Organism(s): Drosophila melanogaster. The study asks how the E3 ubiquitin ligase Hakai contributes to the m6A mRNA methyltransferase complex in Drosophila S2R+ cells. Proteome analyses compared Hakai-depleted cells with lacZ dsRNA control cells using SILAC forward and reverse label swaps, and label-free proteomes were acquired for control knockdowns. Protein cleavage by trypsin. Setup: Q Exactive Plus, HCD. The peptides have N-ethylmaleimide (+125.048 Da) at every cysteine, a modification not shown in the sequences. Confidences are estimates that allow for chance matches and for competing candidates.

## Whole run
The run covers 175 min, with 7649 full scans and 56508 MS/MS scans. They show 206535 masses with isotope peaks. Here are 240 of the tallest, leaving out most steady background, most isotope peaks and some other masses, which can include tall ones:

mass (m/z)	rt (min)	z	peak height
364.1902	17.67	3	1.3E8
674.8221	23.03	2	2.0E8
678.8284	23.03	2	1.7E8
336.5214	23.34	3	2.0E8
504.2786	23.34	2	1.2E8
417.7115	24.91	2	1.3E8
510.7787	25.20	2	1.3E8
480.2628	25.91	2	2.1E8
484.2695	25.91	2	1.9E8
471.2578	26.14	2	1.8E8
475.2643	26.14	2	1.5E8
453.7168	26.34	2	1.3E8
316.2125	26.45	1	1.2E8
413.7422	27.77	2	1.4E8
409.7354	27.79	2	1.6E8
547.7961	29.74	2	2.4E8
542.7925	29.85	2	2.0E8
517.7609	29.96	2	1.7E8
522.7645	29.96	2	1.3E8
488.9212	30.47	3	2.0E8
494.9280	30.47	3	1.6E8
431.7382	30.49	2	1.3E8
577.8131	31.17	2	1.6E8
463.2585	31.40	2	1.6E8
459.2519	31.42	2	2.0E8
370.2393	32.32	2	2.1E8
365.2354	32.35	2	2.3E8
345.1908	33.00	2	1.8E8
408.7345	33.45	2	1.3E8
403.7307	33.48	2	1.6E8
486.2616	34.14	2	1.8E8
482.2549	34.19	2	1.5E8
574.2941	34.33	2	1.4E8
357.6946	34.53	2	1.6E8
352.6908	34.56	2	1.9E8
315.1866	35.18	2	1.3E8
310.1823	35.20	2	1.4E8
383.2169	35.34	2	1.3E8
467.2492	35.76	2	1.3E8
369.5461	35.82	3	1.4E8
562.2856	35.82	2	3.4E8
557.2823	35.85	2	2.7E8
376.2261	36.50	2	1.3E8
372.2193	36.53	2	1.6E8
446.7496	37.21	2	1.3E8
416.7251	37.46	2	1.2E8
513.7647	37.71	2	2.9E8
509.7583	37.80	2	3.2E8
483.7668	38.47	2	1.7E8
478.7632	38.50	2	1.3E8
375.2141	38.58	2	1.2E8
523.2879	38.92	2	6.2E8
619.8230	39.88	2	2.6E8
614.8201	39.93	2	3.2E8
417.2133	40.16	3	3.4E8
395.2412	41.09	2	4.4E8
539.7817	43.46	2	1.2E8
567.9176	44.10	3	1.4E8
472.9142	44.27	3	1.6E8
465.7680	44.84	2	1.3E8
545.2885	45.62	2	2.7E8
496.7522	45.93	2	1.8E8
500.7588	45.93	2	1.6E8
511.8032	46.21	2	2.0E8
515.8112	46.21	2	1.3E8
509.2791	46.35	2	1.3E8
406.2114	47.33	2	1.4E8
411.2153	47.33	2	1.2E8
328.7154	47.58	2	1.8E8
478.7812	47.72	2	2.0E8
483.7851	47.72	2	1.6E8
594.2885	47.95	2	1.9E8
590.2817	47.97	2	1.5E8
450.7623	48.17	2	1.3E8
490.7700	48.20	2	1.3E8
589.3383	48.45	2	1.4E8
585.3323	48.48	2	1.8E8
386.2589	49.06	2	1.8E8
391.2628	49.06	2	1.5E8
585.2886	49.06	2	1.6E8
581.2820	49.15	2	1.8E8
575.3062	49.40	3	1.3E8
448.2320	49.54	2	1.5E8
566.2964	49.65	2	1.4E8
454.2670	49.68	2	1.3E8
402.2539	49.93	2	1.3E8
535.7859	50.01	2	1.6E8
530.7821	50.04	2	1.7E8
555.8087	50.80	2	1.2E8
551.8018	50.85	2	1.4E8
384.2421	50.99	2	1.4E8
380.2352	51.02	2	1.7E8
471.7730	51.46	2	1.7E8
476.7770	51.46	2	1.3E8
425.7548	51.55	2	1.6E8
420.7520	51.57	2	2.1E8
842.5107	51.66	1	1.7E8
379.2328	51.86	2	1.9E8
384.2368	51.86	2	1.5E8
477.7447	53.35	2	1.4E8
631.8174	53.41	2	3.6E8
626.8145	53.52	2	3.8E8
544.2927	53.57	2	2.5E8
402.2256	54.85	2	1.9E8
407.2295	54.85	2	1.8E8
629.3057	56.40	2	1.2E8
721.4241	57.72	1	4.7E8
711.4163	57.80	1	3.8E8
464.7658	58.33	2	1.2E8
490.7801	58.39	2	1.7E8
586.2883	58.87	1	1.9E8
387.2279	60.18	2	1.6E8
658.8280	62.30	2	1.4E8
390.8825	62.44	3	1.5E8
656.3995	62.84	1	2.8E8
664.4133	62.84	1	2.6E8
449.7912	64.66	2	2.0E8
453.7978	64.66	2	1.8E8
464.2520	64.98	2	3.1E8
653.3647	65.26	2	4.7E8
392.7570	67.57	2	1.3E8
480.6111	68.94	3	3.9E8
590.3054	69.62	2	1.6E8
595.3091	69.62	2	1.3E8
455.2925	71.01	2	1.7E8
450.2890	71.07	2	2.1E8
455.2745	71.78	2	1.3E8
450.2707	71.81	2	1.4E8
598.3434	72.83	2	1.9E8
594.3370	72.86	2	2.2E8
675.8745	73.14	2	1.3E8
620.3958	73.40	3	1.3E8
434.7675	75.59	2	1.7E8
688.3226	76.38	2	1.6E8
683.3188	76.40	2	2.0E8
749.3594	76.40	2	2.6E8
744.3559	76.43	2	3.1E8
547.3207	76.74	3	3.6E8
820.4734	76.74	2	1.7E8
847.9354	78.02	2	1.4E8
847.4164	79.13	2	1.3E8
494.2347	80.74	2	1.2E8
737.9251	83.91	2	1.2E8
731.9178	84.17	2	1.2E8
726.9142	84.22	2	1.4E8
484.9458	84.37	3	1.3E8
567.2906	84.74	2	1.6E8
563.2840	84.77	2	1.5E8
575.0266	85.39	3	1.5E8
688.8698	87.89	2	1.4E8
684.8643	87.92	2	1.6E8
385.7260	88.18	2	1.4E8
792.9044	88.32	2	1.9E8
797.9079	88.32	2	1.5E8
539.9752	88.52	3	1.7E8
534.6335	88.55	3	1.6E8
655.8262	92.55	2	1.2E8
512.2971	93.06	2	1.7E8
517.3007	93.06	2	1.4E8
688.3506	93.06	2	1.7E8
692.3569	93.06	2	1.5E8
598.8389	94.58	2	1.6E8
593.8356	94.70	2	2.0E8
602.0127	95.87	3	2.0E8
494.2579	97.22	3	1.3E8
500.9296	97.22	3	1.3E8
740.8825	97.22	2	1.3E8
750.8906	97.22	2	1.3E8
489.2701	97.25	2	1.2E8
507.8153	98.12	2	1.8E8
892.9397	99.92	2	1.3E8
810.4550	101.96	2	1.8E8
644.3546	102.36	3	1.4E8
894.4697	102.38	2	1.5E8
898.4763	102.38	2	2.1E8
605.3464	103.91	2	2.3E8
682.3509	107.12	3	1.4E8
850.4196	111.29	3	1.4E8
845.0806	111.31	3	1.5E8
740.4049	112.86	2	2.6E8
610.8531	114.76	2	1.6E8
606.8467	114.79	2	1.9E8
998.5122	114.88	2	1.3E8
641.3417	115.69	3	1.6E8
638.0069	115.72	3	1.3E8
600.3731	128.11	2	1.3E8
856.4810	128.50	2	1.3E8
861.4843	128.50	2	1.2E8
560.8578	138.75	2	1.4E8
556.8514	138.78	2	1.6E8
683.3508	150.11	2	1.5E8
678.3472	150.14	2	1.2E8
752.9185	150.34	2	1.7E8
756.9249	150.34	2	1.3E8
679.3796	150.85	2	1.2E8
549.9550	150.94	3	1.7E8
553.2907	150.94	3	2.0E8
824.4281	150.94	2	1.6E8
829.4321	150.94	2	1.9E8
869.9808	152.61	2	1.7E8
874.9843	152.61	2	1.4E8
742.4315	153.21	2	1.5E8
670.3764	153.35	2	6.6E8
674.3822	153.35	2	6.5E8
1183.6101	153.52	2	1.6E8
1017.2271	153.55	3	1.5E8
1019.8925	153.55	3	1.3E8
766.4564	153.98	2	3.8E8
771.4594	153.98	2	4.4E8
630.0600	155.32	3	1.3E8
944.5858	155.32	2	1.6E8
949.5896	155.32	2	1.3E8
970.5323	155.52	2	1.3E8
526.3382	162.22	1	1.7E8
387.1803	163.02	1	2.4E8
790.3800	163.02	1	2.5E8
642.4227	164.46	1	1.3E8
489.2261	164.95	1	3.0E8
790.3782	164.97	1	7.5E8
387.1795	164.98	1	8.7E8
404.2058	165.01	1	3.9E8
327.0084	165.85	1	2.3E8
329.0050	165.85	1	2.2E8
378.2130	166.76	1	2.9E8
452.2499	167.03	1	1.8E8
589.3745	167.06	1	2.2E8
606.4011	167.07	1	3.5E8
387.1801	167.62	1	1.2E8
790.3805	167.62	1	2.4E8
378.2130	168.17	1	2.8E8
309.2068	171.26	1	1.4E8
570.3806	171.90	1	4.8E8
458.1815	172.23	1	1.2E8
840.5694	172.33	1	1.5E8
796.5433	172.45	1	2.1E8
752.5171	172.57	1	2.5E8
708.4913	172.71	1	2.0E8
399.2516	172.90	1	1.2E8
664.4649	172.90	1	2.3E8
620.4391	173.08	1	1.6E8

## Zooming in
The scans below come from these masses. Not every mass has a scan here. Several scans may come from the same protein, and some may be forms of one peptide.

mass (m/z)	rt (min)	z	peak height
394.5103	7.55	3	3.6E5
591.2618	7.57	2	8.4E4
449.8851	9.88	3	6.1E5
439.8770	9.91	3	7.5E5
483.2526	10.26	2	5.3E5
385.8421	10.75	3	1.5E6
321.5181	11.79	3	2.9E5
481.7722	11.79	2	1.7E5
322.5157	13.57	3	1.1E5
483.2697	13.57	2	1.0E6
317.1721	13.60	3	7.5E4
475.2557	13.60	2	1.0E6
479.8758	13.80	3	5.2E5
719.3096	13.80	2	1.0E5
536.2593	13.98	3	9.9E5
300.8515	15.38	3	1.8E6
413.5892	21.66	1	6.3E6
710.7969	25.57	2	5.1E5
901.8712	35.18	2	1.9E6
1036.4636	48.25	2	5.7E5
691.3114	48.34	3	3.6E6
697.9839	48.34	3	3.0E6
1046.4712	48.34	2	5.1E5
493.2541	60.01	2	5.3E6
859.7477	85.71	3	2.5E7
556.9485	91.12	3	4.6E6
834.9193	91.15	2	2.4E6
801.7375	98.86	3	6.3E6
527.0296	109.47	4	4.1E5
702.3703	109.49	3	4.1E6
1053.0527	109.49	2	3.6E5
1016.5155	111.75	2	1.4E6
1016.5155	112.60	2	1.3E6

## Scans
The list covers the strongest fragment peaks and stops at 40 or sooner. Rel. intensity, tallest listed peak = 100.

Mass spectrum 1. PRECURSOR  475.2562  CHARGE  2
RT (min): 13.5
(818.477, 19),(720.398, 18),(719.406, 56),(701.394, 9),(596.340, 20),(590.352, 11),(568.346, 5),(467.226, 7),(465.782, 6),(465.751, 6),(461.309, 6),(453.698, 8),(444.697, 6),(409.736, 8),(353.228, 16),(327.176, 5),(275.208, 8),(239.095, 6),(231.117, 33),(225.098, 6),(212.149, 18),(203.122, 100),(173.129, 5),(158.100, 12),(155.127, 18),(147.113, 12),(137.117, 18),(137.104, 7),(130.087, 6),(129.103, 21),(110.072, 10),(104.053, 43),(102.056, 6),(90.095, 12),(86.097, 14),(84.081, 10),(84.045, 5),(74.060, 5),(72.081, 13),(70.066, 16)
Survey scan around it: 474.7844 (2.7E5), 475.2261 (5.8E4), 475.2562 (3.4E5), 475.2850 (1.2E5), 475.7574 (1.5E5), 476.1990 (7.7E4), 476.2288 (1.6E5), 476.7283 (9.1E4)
Peak labels: 147.113 = y1 +K | 275.208 = y2 +K | 461.309 = y4 +SV | 590.352 = y5 +E | 409.736 = y7++ +VE | 231.117 = b2 +MV | 129.103 = y1-H2O | 130.087 = y1-NH3 | 203.122 = a2 | 72.081 = Imm-V | 84.045 = Imm-E-H2O | 84.081 = Imm-K-NH3 | 102.056 = Imm-E | 104.053 = Imm-M
Top hit: MVEESVKK
Posterior probability: 99%
From: Microfibrillar-associated protein 1 (Mfap1, Q9W062)

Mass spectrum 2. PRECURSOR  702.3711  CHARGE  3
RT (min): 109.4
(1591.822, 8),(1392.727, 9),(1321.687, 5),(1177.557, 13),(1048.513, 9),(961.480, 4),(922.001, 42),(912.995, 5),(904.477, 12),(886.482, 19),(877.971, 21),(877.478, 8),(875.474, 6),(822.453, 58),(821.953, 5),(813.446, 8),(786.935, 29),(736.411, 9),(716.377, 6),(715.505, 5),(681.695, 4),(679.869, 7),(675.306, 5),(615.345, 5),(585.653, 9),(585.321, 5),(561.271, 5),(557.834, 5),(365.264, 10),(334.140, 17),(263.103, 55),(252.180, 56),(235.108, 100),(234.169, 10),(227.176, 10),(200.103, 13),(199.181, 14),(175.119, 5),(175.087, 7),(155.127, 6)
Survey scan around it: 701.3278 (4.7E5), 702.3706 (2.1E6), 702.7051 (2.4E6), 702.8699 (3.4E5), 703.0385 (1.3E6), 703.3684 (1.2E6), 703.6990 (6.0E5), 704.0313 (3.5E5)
Peak labels: 155.127 = y1 +K[+8.0142] | 252.180 = y2 +P | 365.264 = y3 +L | 715.505 = y6 +K[+8.0142]TI | 557.834 = y9++ +HFD | 615.345 = y10++ +D | 679.869 = y11++ +E | 736.411 = y12++ +L | 786.935 = y13++ +T | 822.453 = y14++ +A | 886.482 = y15++ +Q | 922.001 = y16++ +A | 263.103 = b2 +DF | 334.140 = b3 +A | 234.169 = y2-H2O | 813.446 = y14-H2O++ | 877.478 = y15-H2O++ | 877.971 = y15-NH3++ | 912.995 = y16-H2O++ | 235.108 = a2 | 199.181 = int IL-CO | 200.103 = int AQ | 227.176 = int IL
Top hit: DFAQATLEDHFDK[+8.0142]TILPK[+8.0142]
Posterior probability: 99%
From: Microfibrillar-associated protein 1 (Mfap1, Q9W062)

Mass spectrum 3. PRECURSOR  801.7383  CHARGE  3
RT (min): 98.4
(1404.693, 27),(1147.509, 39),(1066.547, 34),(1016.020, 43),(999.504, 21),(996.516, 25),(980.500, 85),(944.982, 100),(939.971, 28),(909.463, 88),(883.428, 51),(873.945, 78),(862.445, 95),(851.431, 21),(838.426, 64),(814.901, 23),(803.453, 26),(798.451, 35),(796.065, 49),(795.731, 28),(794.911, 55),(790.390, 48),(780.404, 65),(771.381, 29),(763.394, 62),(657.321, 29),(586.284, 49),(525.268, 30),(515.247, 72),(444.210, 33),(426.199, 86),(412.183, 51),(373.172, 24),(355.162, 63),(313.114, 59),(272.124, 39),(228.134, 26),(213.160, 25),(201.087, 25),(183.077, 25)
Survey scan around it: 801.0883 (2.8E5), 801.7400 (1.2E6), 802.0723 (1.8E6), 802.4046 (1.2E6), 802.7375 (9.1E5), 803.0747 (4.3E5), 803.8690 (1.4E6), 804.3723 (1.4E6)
Peak labels: 790.390 = y6 | 794.911 = y15++ | 838.426 = y16++ +S | 873.945 = y17++ +A | 909.463 = y18++ +A | 944.982 = y19++ +A | 980.500 = y20++ +A | 1016.020 = y21++ +A | 1066.547 = y22++ +T | 201.087 = b2 +[+42.0106]-SA | 272.124 = b3 +A | 373.172 = b4 +T | 444.210 = b5 +A | 515.247 = b6 +A | 586.284 = b7 +A | 657.321 = b8 +A | 183.077 = b2-H2O | 355.162 = b4-H2O | 426.199 = b5-H2O | 780.404 = precursor-CH4SO+++ | 795.731 = precursor-H2O+++ | 796.065 = precursor-NH3+++
Top hit: [+42.0106]-SAATAAAAASGIQSTAGAIPM[+15.9949]RNEK
Posterior probability: 90%
From: Microfibrillar-associated protein 1 (Mfap1, Q9W062)

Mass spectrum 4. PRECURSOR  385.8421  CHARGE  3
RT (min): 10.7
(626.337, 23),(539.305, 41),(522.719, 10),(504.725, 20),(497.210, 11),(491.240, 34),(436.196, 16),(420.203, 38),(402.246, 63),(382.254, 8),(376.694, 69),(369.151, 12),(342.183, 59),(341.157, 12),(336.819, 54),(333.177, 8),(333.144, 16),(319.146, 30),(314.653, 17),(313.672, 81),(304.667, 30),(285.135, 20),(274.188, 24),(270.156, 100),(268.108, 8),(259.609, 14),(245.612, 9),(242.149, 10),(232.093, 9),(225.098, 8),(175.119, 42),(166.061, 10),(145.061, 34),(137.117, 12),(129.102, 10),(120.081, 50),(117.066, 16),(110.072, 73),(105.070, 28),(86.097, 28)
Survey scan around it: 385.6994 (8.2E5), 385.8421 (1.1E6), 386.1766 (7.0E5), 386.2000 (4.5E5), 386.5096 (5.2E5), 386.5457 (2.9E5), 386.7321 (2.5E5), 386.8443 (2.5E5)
Peak labels: 175.119 = y1 +R | 420.203 = y4 +GGM | 491.240 = y5 +A | 314.653 = y6++ +H | 436.196 = y8++ +NE | 504.725 = y9++ +H | 336.819 = y9+++ | 285.135 = b2 +FH | 333.144 = b5++ +NEH | 110.072 = Imm-H | 120.081 = Imm-F
Top hit: FHNEHAGGMR
Posterior probability: 99%
From: Microfibrillar-associated protein 1 (Mfap1, Q9W062)

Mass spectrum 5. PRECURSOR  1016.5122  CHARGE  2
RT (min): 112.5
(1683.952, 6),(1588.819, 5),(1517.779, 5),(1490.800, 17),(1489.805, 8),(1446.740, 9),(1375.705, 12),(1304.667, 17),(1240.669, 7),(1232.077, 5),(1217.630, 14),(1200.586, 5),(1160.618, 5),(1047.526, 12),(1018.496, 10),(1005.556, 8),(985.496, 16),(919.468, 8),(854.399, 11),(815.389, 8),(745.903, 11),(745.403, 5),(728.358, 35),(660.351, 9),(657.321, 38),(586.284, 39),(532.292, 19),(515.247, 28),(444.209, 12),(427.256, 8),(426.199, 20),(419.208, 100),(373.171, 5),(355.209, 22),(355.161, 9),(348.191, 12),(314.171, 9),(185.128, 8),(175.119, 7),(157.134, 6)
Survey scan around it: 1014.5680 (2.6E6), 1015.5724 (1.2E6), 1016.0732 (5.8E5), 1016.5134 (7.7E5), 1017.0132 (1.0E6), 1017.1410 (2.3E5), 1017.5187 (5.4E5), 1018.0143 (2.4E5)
Against scan 3, this peptide measures about 371.18 Da lighter. The peaks in common include scan 3's b4, b5, b6, b7 and b8. Moved by the same mass: that scan's y6 to 419.208 (y3 here).
Peak labels: 175.119 = y1 +R | 419.208 = y3 +PM[+15.9949] | 532.292 = y4 +I | 660.351 = y6 +GA | 919.468 = y9 +STA | 1047.526 = y10 +Q | 1160.618 = y11 +I | 1217.630 = y12 +G | 1304.667 = y13 +S | 1375.705 = y14 +A | 1446.740 = y15 +A | 1517.779 = y16 +A | 1588.819 = y17 +A | 373.171 = b4 | 444.209 = b5 +A | 515.247 = b6 +A | 586.284 = b7 +A | 657.321 = b8 +A | 728.358 = b9 +A | 815.389 = b10 +S | 985.496 = b12 +GI | 1200.586 = b14 +QS | 355.209 = y3-CH4SO | 1240.669 = y13-CH4SO | 355.161 = b4-H2O | 426.199 = b5-H2O | 854.399 = b11-H2O | 157.134 = int AI-CO | 185.128 = int AI
Top hit: [+42.0106]-SAATAAAAASGIQSTAGAIPM[+15.9949]R
Posterior probability: 99%
From: Microfibrillar-associated protein 1 (Mfap1, Q9W062)

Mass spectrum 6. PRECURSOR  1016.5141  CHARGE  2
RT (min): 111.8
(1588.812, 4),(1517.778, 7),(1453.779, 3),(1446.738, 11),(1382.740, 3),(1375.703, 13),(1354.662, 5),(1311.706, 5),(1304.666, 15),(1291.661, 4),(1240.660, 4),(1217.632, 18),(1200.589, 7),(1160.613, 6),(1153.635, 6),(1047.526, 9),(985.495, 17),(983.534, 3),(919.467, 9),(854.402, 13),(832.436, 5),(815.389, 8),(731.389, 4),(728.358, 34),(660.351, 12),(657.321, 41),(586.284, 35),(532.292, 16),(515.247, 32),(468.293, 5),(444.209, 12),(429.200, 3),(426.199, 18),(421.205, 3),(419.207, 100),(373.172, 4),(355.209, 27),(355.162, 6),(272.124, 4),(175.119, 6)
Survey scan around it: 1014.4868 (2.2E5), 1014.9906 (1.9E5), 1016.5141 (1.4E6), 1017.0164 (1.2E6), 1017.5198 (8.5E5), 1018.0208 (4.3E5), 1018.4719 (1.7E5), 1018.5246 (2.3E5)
Same precursor as scan 5. Recurring here: scan 5's y10, y11, y12, y13, y14, y15, y16 and y17.
Peak labels: 175.119 = y1 +R | 419.207 = y3 +PM[+15.9949] | 532.292 = y4 +I | 660.351 = y6 +GA | 731.389 = y7 +A | 832.436 = y8 +T | 919.467 = y9 +S | 1047.526 = y10 +Q | 1160.613 = y11 +I | 1217.632 = y12 +G | 1304.666 = y13 +S | 1375.703 = y14 +A | 1446.738 = y15 +A | 1517.778 = y16 +A | 1588.812 = y17 +A | 272.124 = b3 +[+42.0106]-SAA | 373.172 = b4 +T | 444.209 = b5 +A | 515.247 = b6 +A | 586.284 = b7 +A | 657.321 = b8 +A | 728.358 = b9 +A | 815.389 = b10 +S | 985.495 = b12 +GI | 1200.589 = b14 +QS | 355.209 = y3-CH4SO | 468.293 = y4-CH4SO | 983.534 = y10-CH4SO | 1153.635 = y12-CH4SO | 1240.660 = y13-CH4SO | 1311.706 = y14-CH4SO | 1382.740 = y15-CH4SO | 1453.779 = y16-CH4SO | 355.162 = b4-H2O | 426.199 = b5-H2O | 854.402 = b11-H2O | 1354.662 = b16-H2O
Top hit: [+42.0106]-SAATAAAAASGIQSTAGAIPM[+15.9949]R
Posterior probability: 99%
From: Microfibrillar-associated protein 1 (Mfap1, Q9W062)

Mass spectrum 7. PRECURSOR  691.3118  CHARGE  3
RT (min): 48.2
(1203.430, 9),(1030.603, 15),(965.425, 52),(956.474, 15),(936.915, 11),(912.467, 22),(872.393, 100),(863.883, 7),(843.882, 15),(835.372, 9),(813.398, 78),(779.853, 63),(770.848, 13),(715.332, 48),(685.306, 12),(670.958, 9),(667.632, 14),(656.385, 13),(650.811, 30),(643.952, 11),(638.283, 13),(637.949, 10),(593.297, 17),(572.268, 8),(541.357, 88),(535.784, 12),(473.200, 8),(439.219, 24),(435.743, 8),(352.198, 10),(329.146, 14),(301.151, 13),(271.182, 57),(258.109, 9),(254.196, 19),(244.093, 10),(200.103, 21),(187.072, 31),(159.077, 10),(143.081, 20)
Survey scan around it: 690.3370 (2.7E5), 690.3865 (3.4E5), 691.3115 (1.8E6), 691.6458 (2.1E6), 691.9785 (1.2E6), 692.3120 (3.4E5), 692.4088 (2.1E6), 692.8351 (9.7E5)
Peak labels: 541.357 = y4 | 271.182 = y4++ | 656.385 = y5 +D | 435.743 = y7++ +VD | 535.784 = y9++ +AE | 593.297 = y10++ +D | 650.811 = y11++ +D | 715.332 = y12++ +E | 779.853 = y13++ +E | 843.882 = y14++ +Q | 872.393 = y15++ +G | 936.915 = y16++ +E | 965.425 = y17++ +G | 643.952 = y17+++ | 667.632 = y18+++ +A | 143.081 = b2 +AA | 200.103 = b3 +G | 329.146 = b4 +E | 770.848 = y13-H2O++ | 835.372 = y14-NH3++ | 863.883 = y15-NH3++ | 301.151 = a4 | 685.306 = precursor-H2O+++ | 159.077 = int GE-CO | 187.072 = int GE | 244.093 = int GEG | 258.109 = int QE
Top hit: AAGEGQEEDDAEVDDPRLR
Posterior probability: 99%
From: Microfibrillar-associated protein 1 (Mfap1, Q9W062)

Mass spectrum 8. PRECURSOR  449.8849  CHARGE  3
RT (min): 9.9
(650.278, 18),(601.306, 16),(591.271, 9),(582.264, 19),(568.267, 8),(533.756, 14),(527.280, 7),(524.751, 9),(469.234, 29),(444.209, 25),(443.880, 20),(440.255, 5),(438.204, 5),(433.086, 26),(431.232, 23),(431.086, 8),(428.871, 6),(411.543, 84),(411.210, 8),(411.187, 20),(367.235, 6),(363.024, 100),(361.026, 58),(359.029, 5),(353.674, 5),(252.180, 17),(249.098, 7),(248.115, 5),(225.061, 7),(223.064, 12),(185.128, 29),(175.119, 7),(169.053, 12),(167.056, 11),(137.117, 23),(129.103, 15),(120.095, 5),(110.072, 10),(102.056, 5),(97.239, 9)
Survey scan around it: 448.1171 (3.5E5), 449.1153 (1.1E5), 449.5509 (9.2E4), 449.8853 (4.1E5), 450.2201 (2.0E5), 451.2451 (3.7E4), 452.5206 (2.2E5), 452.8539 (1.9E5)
Peak labels: 185.128 = y1 +R[+10.0083] | 527.280 = y4 +NVE | 469.234 = y7++ +ER[+10.0083]D | 533.756 = y8++ +E | 411.543 = y9+++ +R[+10.0083] | 411.187 = b3 +DR[+10.0083]E | 353.674 = b5++ +ER[+10.0083] | 582.264 = b9++ | 524.751 = y8-H2O++ | 443.880 = precursor-H2O+++ | 444.209 = precursor-NH3+++ | 102.056 = Imm-E
Top hit: DR[+10.0083]EER[+10.0083]DNVER[+10.0083]
Posterior probability: 98%
From: Microfibrillar-associated protein 1 (Mfap1, Q9W062)

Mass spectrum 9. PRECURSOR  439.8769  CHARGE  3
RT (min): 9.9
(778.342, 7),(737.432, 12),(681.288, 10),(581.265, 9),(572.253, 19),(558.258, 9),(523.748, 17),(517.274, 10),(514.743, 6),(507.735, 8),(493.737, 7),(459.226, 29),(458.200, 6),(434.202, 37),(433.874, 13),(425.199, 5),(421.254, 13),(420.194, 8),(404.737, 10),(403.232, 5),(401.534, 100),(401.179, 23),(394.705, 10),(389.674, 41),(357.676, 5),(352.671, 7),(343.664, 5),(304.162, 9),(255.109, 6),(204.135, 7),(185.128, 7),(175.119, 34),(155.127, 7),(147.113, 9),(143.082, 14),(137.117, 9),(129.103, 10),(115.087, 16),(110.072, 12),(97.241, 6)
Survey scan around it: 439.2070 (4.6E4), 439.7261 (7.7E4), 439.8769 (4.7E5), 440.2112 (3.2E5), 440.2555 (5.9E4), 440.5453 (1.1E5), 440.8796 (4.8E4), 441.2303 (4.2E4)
Peak labels: 175.119 = y1 +R | 304.162 = y2 +E | 403.232 = y3 +V | 517.274 = y4 +N | 394.705 = y6++ +RD | 459.226 = y7++ +E | 523.748 = y8++ +E | 401.534 = y9+++ +R | 401.179 = b3 +DRE | 343.664 = b5++ +ER | 458.200 = b7++ +DN | 507.735 = b8++ +V | 572.253 = b9++ +E | 514.743 = y8-H2O++ | 255.109 = b2-NH3 | 433.874 = precursor-H2O+++ | 434.202 = precursor-NH3+++
Top hit: DREERDNVER
Posterior probability: 99%
From: Microfibrillar-associated protein 1 (Mfap1, Q9W062)

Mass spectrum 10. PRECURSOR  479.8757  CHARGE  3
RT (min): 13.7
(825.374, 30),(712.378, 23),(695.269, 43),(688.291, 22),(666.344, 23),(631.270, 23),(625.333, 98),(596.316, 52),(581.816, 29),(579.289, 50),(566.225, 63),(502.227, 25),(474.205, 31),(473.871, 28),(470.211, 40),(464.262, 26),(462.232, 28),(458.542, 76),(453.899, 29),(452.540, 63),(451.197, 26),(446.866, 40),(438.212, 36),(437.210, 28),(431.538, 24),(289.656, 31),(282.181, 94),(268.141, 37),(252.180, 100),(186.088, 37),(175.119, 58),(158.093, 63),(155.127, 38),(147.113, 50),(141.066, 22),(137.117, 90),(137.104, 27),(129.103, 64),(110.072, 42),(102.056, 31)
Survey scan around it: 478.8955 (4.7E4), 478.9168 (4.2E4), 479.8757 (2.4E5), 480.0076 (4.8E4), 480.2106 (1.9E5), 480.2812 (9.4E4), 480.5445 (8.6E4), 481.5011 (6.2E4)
Peak labels: 175.119 = y1 +R | 451.197 = y3 +M[+15.9949]E | 566.225 = y4 +D | 695.269 = y5 +E | 596.316 = b5 | 158.093 = y1-NH3 | 502.227 = y4-CH4SO | 631.270 = y5-CH4SO | 268.141 = b2-NH3 | 464.262 = b4-NH3 | 579.289 = b5-NH3 | 289.656 = b5-H2O++ | 458.542 = precursor-CH4SO+++ | 473.871 = precursor-H2O+++ | 474.205 = precursor-NH3+++ | 102.056 = Imm-E
Top hit: QRPVDM[+15.9949]EDM[+15.9949]ER
Posterior probability: 99%
From: Microfibrillar-associated protein 1 (Mfap1, Q9W062)

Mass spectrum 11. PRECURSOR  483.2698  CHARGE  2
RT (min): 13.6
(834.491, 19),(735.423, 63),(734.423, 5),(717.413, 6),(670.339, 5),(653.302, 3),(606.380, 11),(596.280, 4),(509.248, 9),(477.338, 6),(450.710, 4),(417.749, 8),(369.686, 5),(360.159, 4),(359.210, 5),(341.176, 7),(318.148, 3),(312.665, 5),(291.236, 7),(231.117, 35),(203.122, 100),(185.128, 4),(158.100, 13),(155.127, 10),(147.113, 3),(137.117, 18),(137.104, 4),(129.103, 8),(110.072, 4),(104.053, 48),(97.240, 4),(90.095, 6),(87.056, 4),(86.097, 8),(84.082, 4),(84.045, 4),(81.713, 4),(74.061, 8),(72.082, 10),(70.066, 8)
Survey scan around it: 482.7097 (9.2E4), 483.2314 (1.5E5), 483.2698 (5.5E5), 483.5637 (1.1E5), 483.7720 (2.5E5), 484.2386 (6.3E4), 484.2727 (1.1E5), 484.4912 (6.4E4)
Compared with scan 1, the neutral mass is about 16.03 Da heavier. Recurring here: that scan's b2. Shifted by that mass, divided by the ion's charge: that scan's y2 to 291.236, y4 to 477.338, y5 to 606.380, y7++ to 417.749.
Peak labels: 155.127 = y1 +K[+8.0142] | 291.236 = y2 +K[+8.0142] | 477.338 = y4 +SV | 606.380 = y5 +E | 735.423 = y6 +E | 834.491 = y7 +V | 417.749 = y7++ | 231.117 = b2 +MV | 360.159 = b3 +E | 137.117 = y1-H2O | 717.413 = y6-H2O | 359.210 = y6-H2O++ | 203.122 = a2 | 72.082 = Imm-V | 84.045 = Imm-E-H2O | 104.053 = Imm-M
Top hit: MVEESVK[+8.0142]K[+8.0142]
Posterior probability: 99%
From: Microfibrillar-associated protein 1 (Mfap1, Q9W062)

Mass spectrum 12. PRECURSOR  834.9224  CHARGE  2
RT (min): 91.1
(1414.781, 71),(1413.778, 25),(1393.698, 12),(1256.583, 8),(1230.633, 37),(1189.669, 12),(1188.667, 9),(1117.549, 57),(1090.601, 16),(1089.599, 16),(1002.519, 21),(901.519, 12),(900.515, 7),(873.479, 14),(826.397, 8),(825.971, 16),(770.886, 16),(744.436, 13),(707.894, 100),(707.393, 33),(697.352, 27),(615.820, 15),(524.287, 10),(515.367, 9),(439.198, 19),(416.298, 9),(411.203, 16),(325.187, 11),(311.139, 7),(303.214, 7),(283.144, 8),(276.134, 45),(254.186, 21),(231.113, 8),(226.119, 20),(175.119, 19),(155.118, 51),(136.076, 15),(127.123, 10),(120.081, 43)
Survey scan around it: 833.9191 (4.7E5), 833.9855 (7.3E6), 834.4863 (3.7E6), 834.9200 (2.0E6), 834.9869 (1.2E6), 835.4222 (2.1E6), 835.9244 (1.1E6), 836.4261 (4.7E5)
Peak labels: 175.119 = y1 +R | 303.214 = y2 +K | 416.298 = y3 +L | 515.367 = y4 +V | 744.436 = y6 +ND | 873.479 = y7 +E | 1002.519 = y8 +E | 1117.549 = y9 +D | 1230.633 = y10 +L | 615.820 = y10++ | 1393.698 = y11 +Y | 697.352 = y11++ | 770.886 = y12++ +F | 276.134 = b3 +GAF | 439.198 = b4 +Y | 411.203 = a4 | 826.397 = precursor-NH3++ | 283.144 = int FY-CO | 311.139 = int FY | 120.081 = Imm-F | 136.076 = Imm-Y
Top hit: GAFYLDEENDVLKR
Posterior probability: 90%
From: Microfibrillar-associated protein 1 (Mfap1, Q9W062)

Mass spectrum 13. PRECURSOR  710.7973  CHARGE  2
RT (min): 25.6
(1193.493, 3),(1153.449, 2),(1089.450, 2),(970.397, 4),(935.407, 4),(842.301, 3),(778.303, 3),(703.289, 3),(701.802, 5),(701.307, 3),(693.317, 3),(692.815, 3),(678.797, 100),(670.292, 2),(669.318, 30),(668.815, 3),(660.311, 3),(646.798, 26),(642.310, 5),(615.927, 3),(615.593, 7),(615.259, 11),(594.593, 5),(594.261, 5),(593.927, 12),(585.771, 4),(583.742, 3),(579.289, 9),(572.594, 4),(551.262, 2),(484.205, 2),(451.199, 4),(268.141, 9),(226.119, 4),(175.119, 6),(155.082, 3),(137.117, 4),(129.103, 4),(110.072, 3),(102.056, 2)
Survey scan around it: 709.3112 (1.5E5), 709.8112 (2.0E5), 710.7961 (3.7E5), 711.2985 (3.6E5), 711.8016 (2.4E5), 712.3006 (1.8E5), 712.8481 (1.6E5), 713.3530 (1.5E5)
Relative to scan 10, the neutral mass is about 17.03 Da lighter. Shared peaks include scan 10's y1 and y3. Moved by the same mass: scan 10's b5 to 579.289.
Peak labels: 175.119 = y1 +R | 451.199 = y3 +M[+15.9949]E | 842.301 = y6 +M[+15.9949]ED | 1153.449 = y9 +PVD | 268.141 = b2 +[-17.0265]-QR | 579.289 = b5 +PVD | 970.397 = b8 +M[+15.9949]ED | 778.303 = y6-CH4SO | 1089.450 = y9-CH4SO | 678.797 = precursor-CH4SO++ | 102.056 = Imm-E
Top hit: [-17.0265]-QRPVDM[+15.9949]EDM[+15.9949]ER
Posterior probability: 90%
From: Microfibrillar-associated protein 1 (Mfap1, Q9W062)

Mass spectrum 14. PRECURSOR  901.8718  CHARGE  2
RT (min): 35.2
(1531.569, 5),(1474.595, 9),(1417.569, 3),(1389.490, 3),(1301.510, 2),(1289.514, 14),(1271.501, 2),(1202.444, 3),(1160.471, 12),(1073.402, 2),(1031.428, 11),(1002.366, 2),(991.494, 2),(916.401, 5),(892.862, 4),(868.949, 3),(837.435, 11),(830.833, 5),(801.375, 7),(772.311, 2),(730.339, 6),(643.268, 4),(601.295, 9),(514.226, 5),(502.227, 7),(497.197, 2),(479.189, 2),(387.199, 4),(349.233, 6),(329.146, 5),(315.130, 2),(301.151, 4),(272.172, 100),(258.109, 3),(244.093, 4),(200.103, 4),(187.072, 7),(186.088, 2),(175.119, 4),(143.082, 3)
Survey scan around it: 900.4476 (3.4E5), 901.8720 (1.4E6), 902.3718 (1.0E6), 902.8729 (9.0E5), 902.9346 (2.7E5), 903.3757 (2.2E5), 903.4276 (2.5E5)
Compared with scan 7, the neutral mass is about 269.18 Da lighter. Shared peaks include scan 7's b2, b3 and b4. Shifted by that mass, divided by the ion's charge: that scan's y4 to 272.172 (y2 here), y5 to 387.199 (y3 here), y17++ to 830.833 (y15++ here).
Peak labels: 175.119 = y1 +R | 272.172 = y2 +P | 387.199 = y3 +D | 502.227 = y4 +D | 601.295 = y5 +V | 730.339 = y6 +E | 801.375 = y7 +A | 916.401 = y8 +D | 1031.428 = y9 +D | 1160.471 = y10 +E | 1289.514 = y11 +E | 1417.569 = y12 +Q | 1474.595 = y13 +G | 830.833 = y15++ +GE | 143.082 = b2 +AA | 200.103 = b3 +G | 329.146 = b4 +E | 514.226 = b6 +GQ | 643.268 = b7 +E | 772.311 = b8 +E | 1002.366 = b10 +DD | 1073.402 = b11 +A | 1202.444 = b12 +E | 1301.510 = b13 +V | 1531.569 = b15 +DD | 1271.501 = y11-H2O | 497.197 = b6-NH3 | 301.151 = a4 | 892.862 = precursor-H2O++ | 186.088 = int GQ | 187.072 = int GE | 244.093 = int GEG | 258.109 = int QE | 315.130 = int EGQ
Top hit: AAGEGQEEDDAEVDDPR
Posterior probability: 99%
From: Microfibrillar-associated protein 1 (Mfap1, Q9W062)

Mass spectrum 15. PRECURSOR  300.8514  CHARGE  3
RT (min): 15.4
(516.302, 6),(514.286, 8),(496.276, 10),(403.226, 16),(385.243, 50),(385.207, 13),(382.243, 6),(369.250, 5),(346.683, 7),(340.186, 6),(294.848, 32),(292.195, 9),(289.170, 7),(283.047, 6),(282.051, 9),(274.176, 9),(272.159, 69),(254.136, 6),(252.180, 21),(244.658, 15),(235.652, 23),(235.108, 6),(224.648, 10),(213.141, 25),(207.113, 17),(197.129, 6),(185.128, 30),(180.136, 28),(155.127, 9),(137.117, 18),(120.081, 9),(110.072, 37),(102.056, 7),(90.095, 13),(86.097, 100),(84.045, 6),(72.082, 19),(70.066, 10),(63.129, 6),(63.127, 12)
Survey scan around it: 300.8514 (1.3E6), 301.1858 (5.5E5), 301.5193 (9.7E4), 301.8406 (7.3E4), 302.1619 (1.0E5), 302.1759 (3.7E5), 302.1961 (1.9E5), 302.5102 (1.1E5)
Peak labels: 185.128 = y1 +R[+10.0083] | 272.159 = y2 +S | 385.243 = y3 +L | 514.286 = y4 +E | 382.243 = y6++ +K[+8.0142]L | 274.176 = b2 +HK[+8.0142] | 516.302 = b4 +LE | 496.276 = y4-H2O | 369.250 = b3-H2O | 294.848 = precursor-H2O+++ | 84.045 = Imm-E-H2O | 86.097 = Imm-L/I | 102.056 = Imm-E | 110.072 = Imm-H
Top hit: HK[+8.0142]LELSR[+10.0083]
Posterior probability: 99%
From: Microfibrillar-associated protein 1 (Mfap1, Q9W062)

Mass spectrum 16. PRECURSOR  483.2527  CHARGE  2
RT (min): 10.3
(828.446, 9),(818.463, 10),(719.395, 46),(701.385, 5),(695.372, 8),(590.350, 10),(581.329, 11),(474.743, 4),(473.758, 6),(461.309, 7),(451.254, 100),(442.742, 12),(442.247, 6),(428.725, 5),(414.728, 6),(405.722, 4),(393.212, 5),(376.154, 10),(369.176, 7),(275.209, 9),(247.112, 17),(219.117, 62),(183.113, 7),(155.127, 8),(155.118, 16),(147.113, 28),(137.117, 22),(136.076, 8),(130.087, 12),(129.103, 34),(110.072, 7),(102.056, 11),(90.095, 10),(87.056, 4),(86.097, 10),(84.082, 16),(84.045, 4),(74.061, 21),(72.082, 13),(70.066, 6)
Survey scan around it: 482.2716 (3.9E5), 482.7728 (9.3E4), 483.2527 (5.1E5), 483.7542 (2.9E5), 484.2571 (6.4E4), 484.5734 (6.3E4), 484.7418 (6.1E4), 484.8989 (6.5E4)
Compared with scan 1, this peptide measures about 15.99 Da heavier. Shared peaks include that scan's y1, y2, y4 and y5. Moved by the same mass: that scan's b2 to 247.112.
Peak labels: 147.113 = y1 +K | 275.209 = y2 +K | 461.309 = y4 +SV | 590.350 = y5 +E | 719.395 = y6 +E | 818.463 = y7 +V | 247.112 = b2 +M[+15.9949]V | 376.154 = b3 +E | 129.103 = y1-H2O | 130.087 = y1-NH3 | 701.385 = y6-H2O | 183.113 = b2-CH4SO | 219.117 = a2 | 451.254 = precursor-CH4SO++ | 474.743 = precursor-NH3++ | 72.082 = Imm-V | 84.045 = Imm-E-H2O | 84.082 = Imm-K-NH3 | 102.056 = Imm-E
Top hit: M[+15.9949]VEESVKK
Posterior probability: 99%
From: Microfibrillar-associated protein 1 (Mfap1, Q9W062)

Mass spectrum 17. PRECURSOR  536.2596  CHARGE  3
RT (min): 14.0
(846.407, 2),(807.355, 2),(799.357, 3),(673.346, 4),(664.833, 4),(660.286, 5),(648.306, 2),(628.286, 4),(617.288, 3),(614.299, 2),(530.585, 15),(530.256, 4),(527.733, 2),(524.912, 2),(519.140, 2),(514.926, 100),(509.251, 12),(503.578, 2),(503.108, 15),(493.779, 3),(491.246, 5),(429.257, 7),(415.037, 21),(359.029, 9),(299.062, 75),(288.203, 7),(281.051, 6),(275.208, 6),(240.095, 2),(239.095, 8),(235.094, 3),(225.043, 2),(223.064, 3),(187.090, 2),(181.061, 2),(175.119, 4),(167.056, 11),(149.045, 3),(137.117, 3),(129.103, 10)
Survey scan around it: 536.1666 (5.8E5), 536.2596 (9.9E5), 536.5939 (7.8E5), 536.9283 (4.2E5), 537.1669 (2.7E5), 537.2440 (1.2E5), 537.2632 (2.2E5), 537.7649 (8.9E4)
Peak labels: 175.119 = y1 +R | 288.203 = y2 +L | 429.257 = y6++ | 493.779 = y7++ +E | 673.346 = y10++ +TEE | 660.286 = b10++ | 664.833 = y10-NH3++ | 514.926 = precursor-CH4SO+++ | 530.256 = precursor-H2O+++ | 530.585 = precursor-NH3+++
Top hit: NM[+15.9949]TEEERRQELR
Posterior probability: 80%
From: Microfibrillar-associated protein 1 (Mfap1, Q9W062), if the peptide is right

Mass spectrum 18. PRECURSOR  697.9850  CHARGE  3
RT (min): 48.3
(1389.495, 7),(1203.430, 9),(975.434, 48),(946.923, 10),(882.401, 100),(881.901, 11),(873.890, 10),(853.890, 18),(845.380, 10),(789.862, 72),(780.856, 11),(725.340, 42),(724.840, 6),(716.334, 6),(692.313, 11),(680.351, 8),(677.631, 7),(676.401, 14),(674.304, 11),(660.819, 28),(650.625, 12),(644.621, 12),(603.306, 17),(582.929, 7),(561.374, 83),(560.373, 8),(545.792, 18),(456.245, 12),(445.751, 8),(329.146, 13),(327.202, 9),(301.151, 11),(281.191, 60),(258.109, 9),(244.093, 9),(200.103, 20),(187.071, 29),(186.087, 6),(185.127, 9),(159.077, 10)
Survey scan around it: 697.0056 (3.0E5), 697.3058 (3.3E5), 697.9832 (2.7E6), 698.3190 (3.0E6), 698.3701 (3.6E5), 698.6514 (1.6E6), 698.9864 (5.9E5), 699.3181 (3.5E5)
Relative to scan 7, this peptide measures about 20.02 Da heavier. The peaks in common include that scan's b3 and b4. Moved by the same mass, divided by the ion's charge: scan 7's y4 to 561.374, y4++ to 281.191, y5 to 676.401, y7++ to 445.751, y9++ to 545.792.
Peak labels: 185.127 = y1 +R[+10.0083] | 561.374 = y4 +PR[+10.0083]L | 281.191 = y4++ | 676.401 = y5 +D | 445.751 = y7++ +VD | 545.792 = y9++ +AE | 603.306 = y10++ +D | 660.819 = y11++ +D | 725.340 = y12++ +E | 789.862 = y13++ +E | 853.890 = y14++ +Q | 882.401 = y15++ +G | 946.923 = y16++ +E | 975.434 = y17++ +G | 650.625 = y17+++ | 674.304 = y18+++ +A | 200.103 = b3 +AAG | 329.146 = b4 +E | 716.334 = y12-H2O++ | 780.856 = y13-H2O++ | 845.380 = y14-NH3++ | 873.890 = y15-NH3++ | 301.151 = a4 | 692.313 = precursor-NH3+++ | 159.077 = int GE-CO | 186.087 = int GQ | 187.071 = int GE | 244.093 = int GEG | 258.109 = int QE
Top hit: AAGEGQEEDDAEVDDPR[+10.0083]LR[+10.0083]
Posterior probability: 99%
From: Microfibrillar-associated protein 1 (Mfap1, Q9W062)

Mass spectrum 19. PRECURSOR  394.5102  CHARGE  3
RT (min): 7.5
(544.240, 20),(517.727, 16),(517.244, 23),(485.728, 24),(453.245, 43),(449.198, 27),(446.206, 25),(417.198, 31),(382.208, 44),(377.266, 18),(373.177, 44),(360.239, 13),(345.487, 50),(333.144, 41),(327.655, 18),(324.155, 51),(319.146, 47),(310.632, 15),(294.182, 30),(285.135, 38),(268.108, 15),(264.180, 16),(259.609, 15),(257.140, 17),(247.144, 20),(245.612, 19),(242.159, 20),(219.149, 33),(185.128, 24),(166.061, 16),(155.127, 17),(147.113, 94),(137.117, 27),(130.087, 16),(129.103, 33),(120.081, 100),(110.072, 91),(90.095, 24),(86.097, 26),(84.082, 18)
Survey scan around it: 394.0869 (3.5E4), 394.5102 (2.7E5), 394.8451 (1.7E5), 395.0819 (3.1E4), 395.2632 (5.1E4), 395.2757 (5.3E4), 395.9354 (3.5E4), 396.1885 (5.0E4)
Against scan 4, this peptide measures about 26.00 Da heavier. Recurring here: that scan's b2 and b5++. Moved by the same mass, divided by the ion's charge: scan 4's y4 to 446.206, y5 to 517.244, y6++ to 327.655, y8++ to 449.198, y9++ to 517.727.
Peak labels: 185.128 = y1 +R[+10.0083] | 446.206 = y4 +GGM[+15.9949] | 517.244 = y5 +A | 327.655 = y6++ +H | 449.198 = y8++ +NE | 517.727 = y9++ +H | 345.487 = y9+++ | 285.135 = b2 +FH | 333.144 = b5++ +NEH | 382.208 = y4-CH4SO | 453.245 = y5-CH4SO | 417.198 = y8-CH4SO++ | 485.728 = y9-CH4SO++ | 257.140 = a2 | 373.177 = precursor-CH4SO+++ | 110.072 = Imm-H | 120.081 = Imm-F
Top hit: FHNEHAGGM[+15.9949]R[+10.0083]
Posterior probability: 99%
From: Microfibrillar-associated protein 1 (Mfap1, Q9W062)

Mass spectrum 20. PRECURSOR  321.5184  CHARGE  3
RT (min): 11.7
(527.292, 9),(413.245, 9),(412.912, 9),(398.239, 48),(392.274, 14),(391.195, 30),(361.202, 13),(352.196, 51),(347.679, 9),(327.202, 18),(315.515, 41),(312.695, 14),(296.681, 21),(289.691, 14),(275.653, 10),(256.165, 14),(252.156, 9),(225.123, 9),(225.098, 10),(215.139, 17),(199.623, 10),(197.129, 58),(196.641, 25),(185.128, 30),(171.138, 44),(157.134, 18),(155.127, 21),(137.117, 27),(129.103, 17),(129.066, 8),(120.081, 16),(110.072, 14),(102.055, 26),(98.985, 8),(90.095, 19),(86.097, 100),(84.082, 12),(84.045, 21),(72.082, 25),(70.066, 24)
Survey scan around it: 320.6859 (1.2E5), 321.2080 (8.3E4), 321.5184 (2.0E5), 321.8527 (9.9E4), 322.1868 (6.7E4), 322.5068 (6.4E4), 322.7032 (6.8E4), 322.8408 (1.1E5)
Peak labels: 185.128 = y1 +R[+10.0083] | 392.274 = y3 +AK[+8.0142] | 196.641 = y3++ | 296.681 = y5++ +AE | 361.202 = y6++ +E | 252.156 = y4-H2O++ | 352.196 = y6-H2O++ | 225.123 = b2-NH3 | 315.515 = precursor-H2O+++ | 84.045 = Imm-E-H2O | 86.097 = Imm-L/I | 102.055 = Imm-E
Top hit: QLEAEAK[+8.0142]R[+10.0083]
Posterior probability: 95%
From: Microfibrillar-associated protein 1 (Mfap1, Q9W062)

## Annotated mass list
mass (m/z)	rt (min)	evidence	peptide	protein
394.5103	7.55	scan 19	FHNEHAGGM[+15.9949]R[+10.0083]	Mfap1
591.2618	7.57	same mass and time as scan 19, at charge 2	FHNEHAGGM[+15.9949]R[+10.0083]	Mfap1
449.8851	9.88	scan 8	DR[+10.0083]EER[+10.0083]DNVER[+10.0083]	Mfap1
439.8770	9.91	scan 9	DREERDNVER	Mfap1
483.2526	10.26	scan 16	M[+15.9949]VEESVKK	Mfap1
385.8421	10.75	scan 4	FHNEHAGGMR	Mfap1
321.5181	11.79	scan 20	QLEAEAK[+8.0142]R[+10.0083]	Mfap1
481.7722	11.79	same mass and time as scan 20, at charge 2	QLEAEAK[+8.0142]R[+10.0083]	Mfap1
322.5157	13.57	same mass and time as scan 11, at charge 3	MVEESVK[+8.0142]K[+8.0142]	Mfap1
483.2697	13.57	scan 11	MVEESVK[+8.0142]K[+8.0142]	Mfap1
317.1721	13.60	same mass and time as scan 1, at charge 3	MVEESVKK	Mfap1
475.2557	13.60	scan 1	MVEESVKK	Mfap1
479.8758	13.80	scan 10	QRPVDM[+15.9949]EDM[+15.9949]ER	Mfap1
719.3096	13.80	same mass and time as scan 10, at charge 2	QRPVDM[+15.9949]EDM[+15.9949]ER	Mfap1
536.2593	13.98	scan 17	NM[+15.9949]TEEERRQELR (uncertain)	Mfap1, if the peptide is right
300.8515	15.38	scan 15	HK[+8.0142]LELSR[+10.0083]	Mfap1
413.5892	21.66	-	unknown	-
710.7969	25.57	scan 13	[-17.0265]-QRPVDM[+15.9949]EDM[+15.9949]ER	Mfap1
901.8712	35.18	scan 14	AAGEGQEEDDAEVDDPR	Mfap1
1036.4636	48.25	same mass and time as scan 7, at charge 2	AAGEGQEEDDAEVDDPRLR	Mfap1
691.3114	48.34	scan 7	AAGEGQEEDDAEVDDPRLR	Mfap1
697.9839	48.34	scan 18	AAGEGQEEDDAEVDDPR[+10.0083]LR[+10.0083]	Mfap1
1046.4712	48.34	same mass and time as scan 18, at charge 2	AAGEGQEEDDAEVDDPR[+10.0083]LR[+10.0083]	Mfap1
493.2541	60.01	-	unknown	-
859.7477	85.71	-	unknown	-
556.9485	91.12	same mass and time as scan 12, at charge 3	GAFYLDEENDVLKR	Mfap1
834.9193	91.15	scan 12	GAFYLDEENDVLKR	Mfap1
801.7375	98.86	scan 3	[+42.0106]-SAATAAAAASGIQSTAGAIPM[+15.9949]RNEK	Mfap1
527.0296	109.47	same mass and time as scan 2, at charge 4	DFAQATLEDHFDK[+8.0142]TILPK[+8.0142]	Mfap1
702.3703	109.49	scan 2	DFAQATLEDHFDK[+8.0142]TILPK[+8.0142]	Mfap1
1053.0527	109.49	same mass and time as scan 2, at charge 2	DFAQATLEDHFDK[+8.0142]TILPK[+8.0142]	Mfap1
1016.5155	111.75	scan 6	[+42.0106]-SAATAAAAASGIQSTAGAIPM[+15.9949]R	Mfap1
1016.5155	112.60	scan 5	[+42.0106]-SAATAAAAASGIQSTAGAIPM[+15.9949]R	Mfap1

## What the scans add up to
- Scans 1, 2, 3, 4, 5, 6, 7, 8, 9, 10, 11, 12, 13, 14, 15, 16, 18, 19 and 20: 12 peptides of Microfibrillar-associated protein 1 (Mfap1, Q9W062). These scans cover residues 2-26, 77-83, 94-112, 116-126, 260-267, 279-286, 328-337, 383-414 and 454-463 of its 478 residues. Scan 17 may belong here too.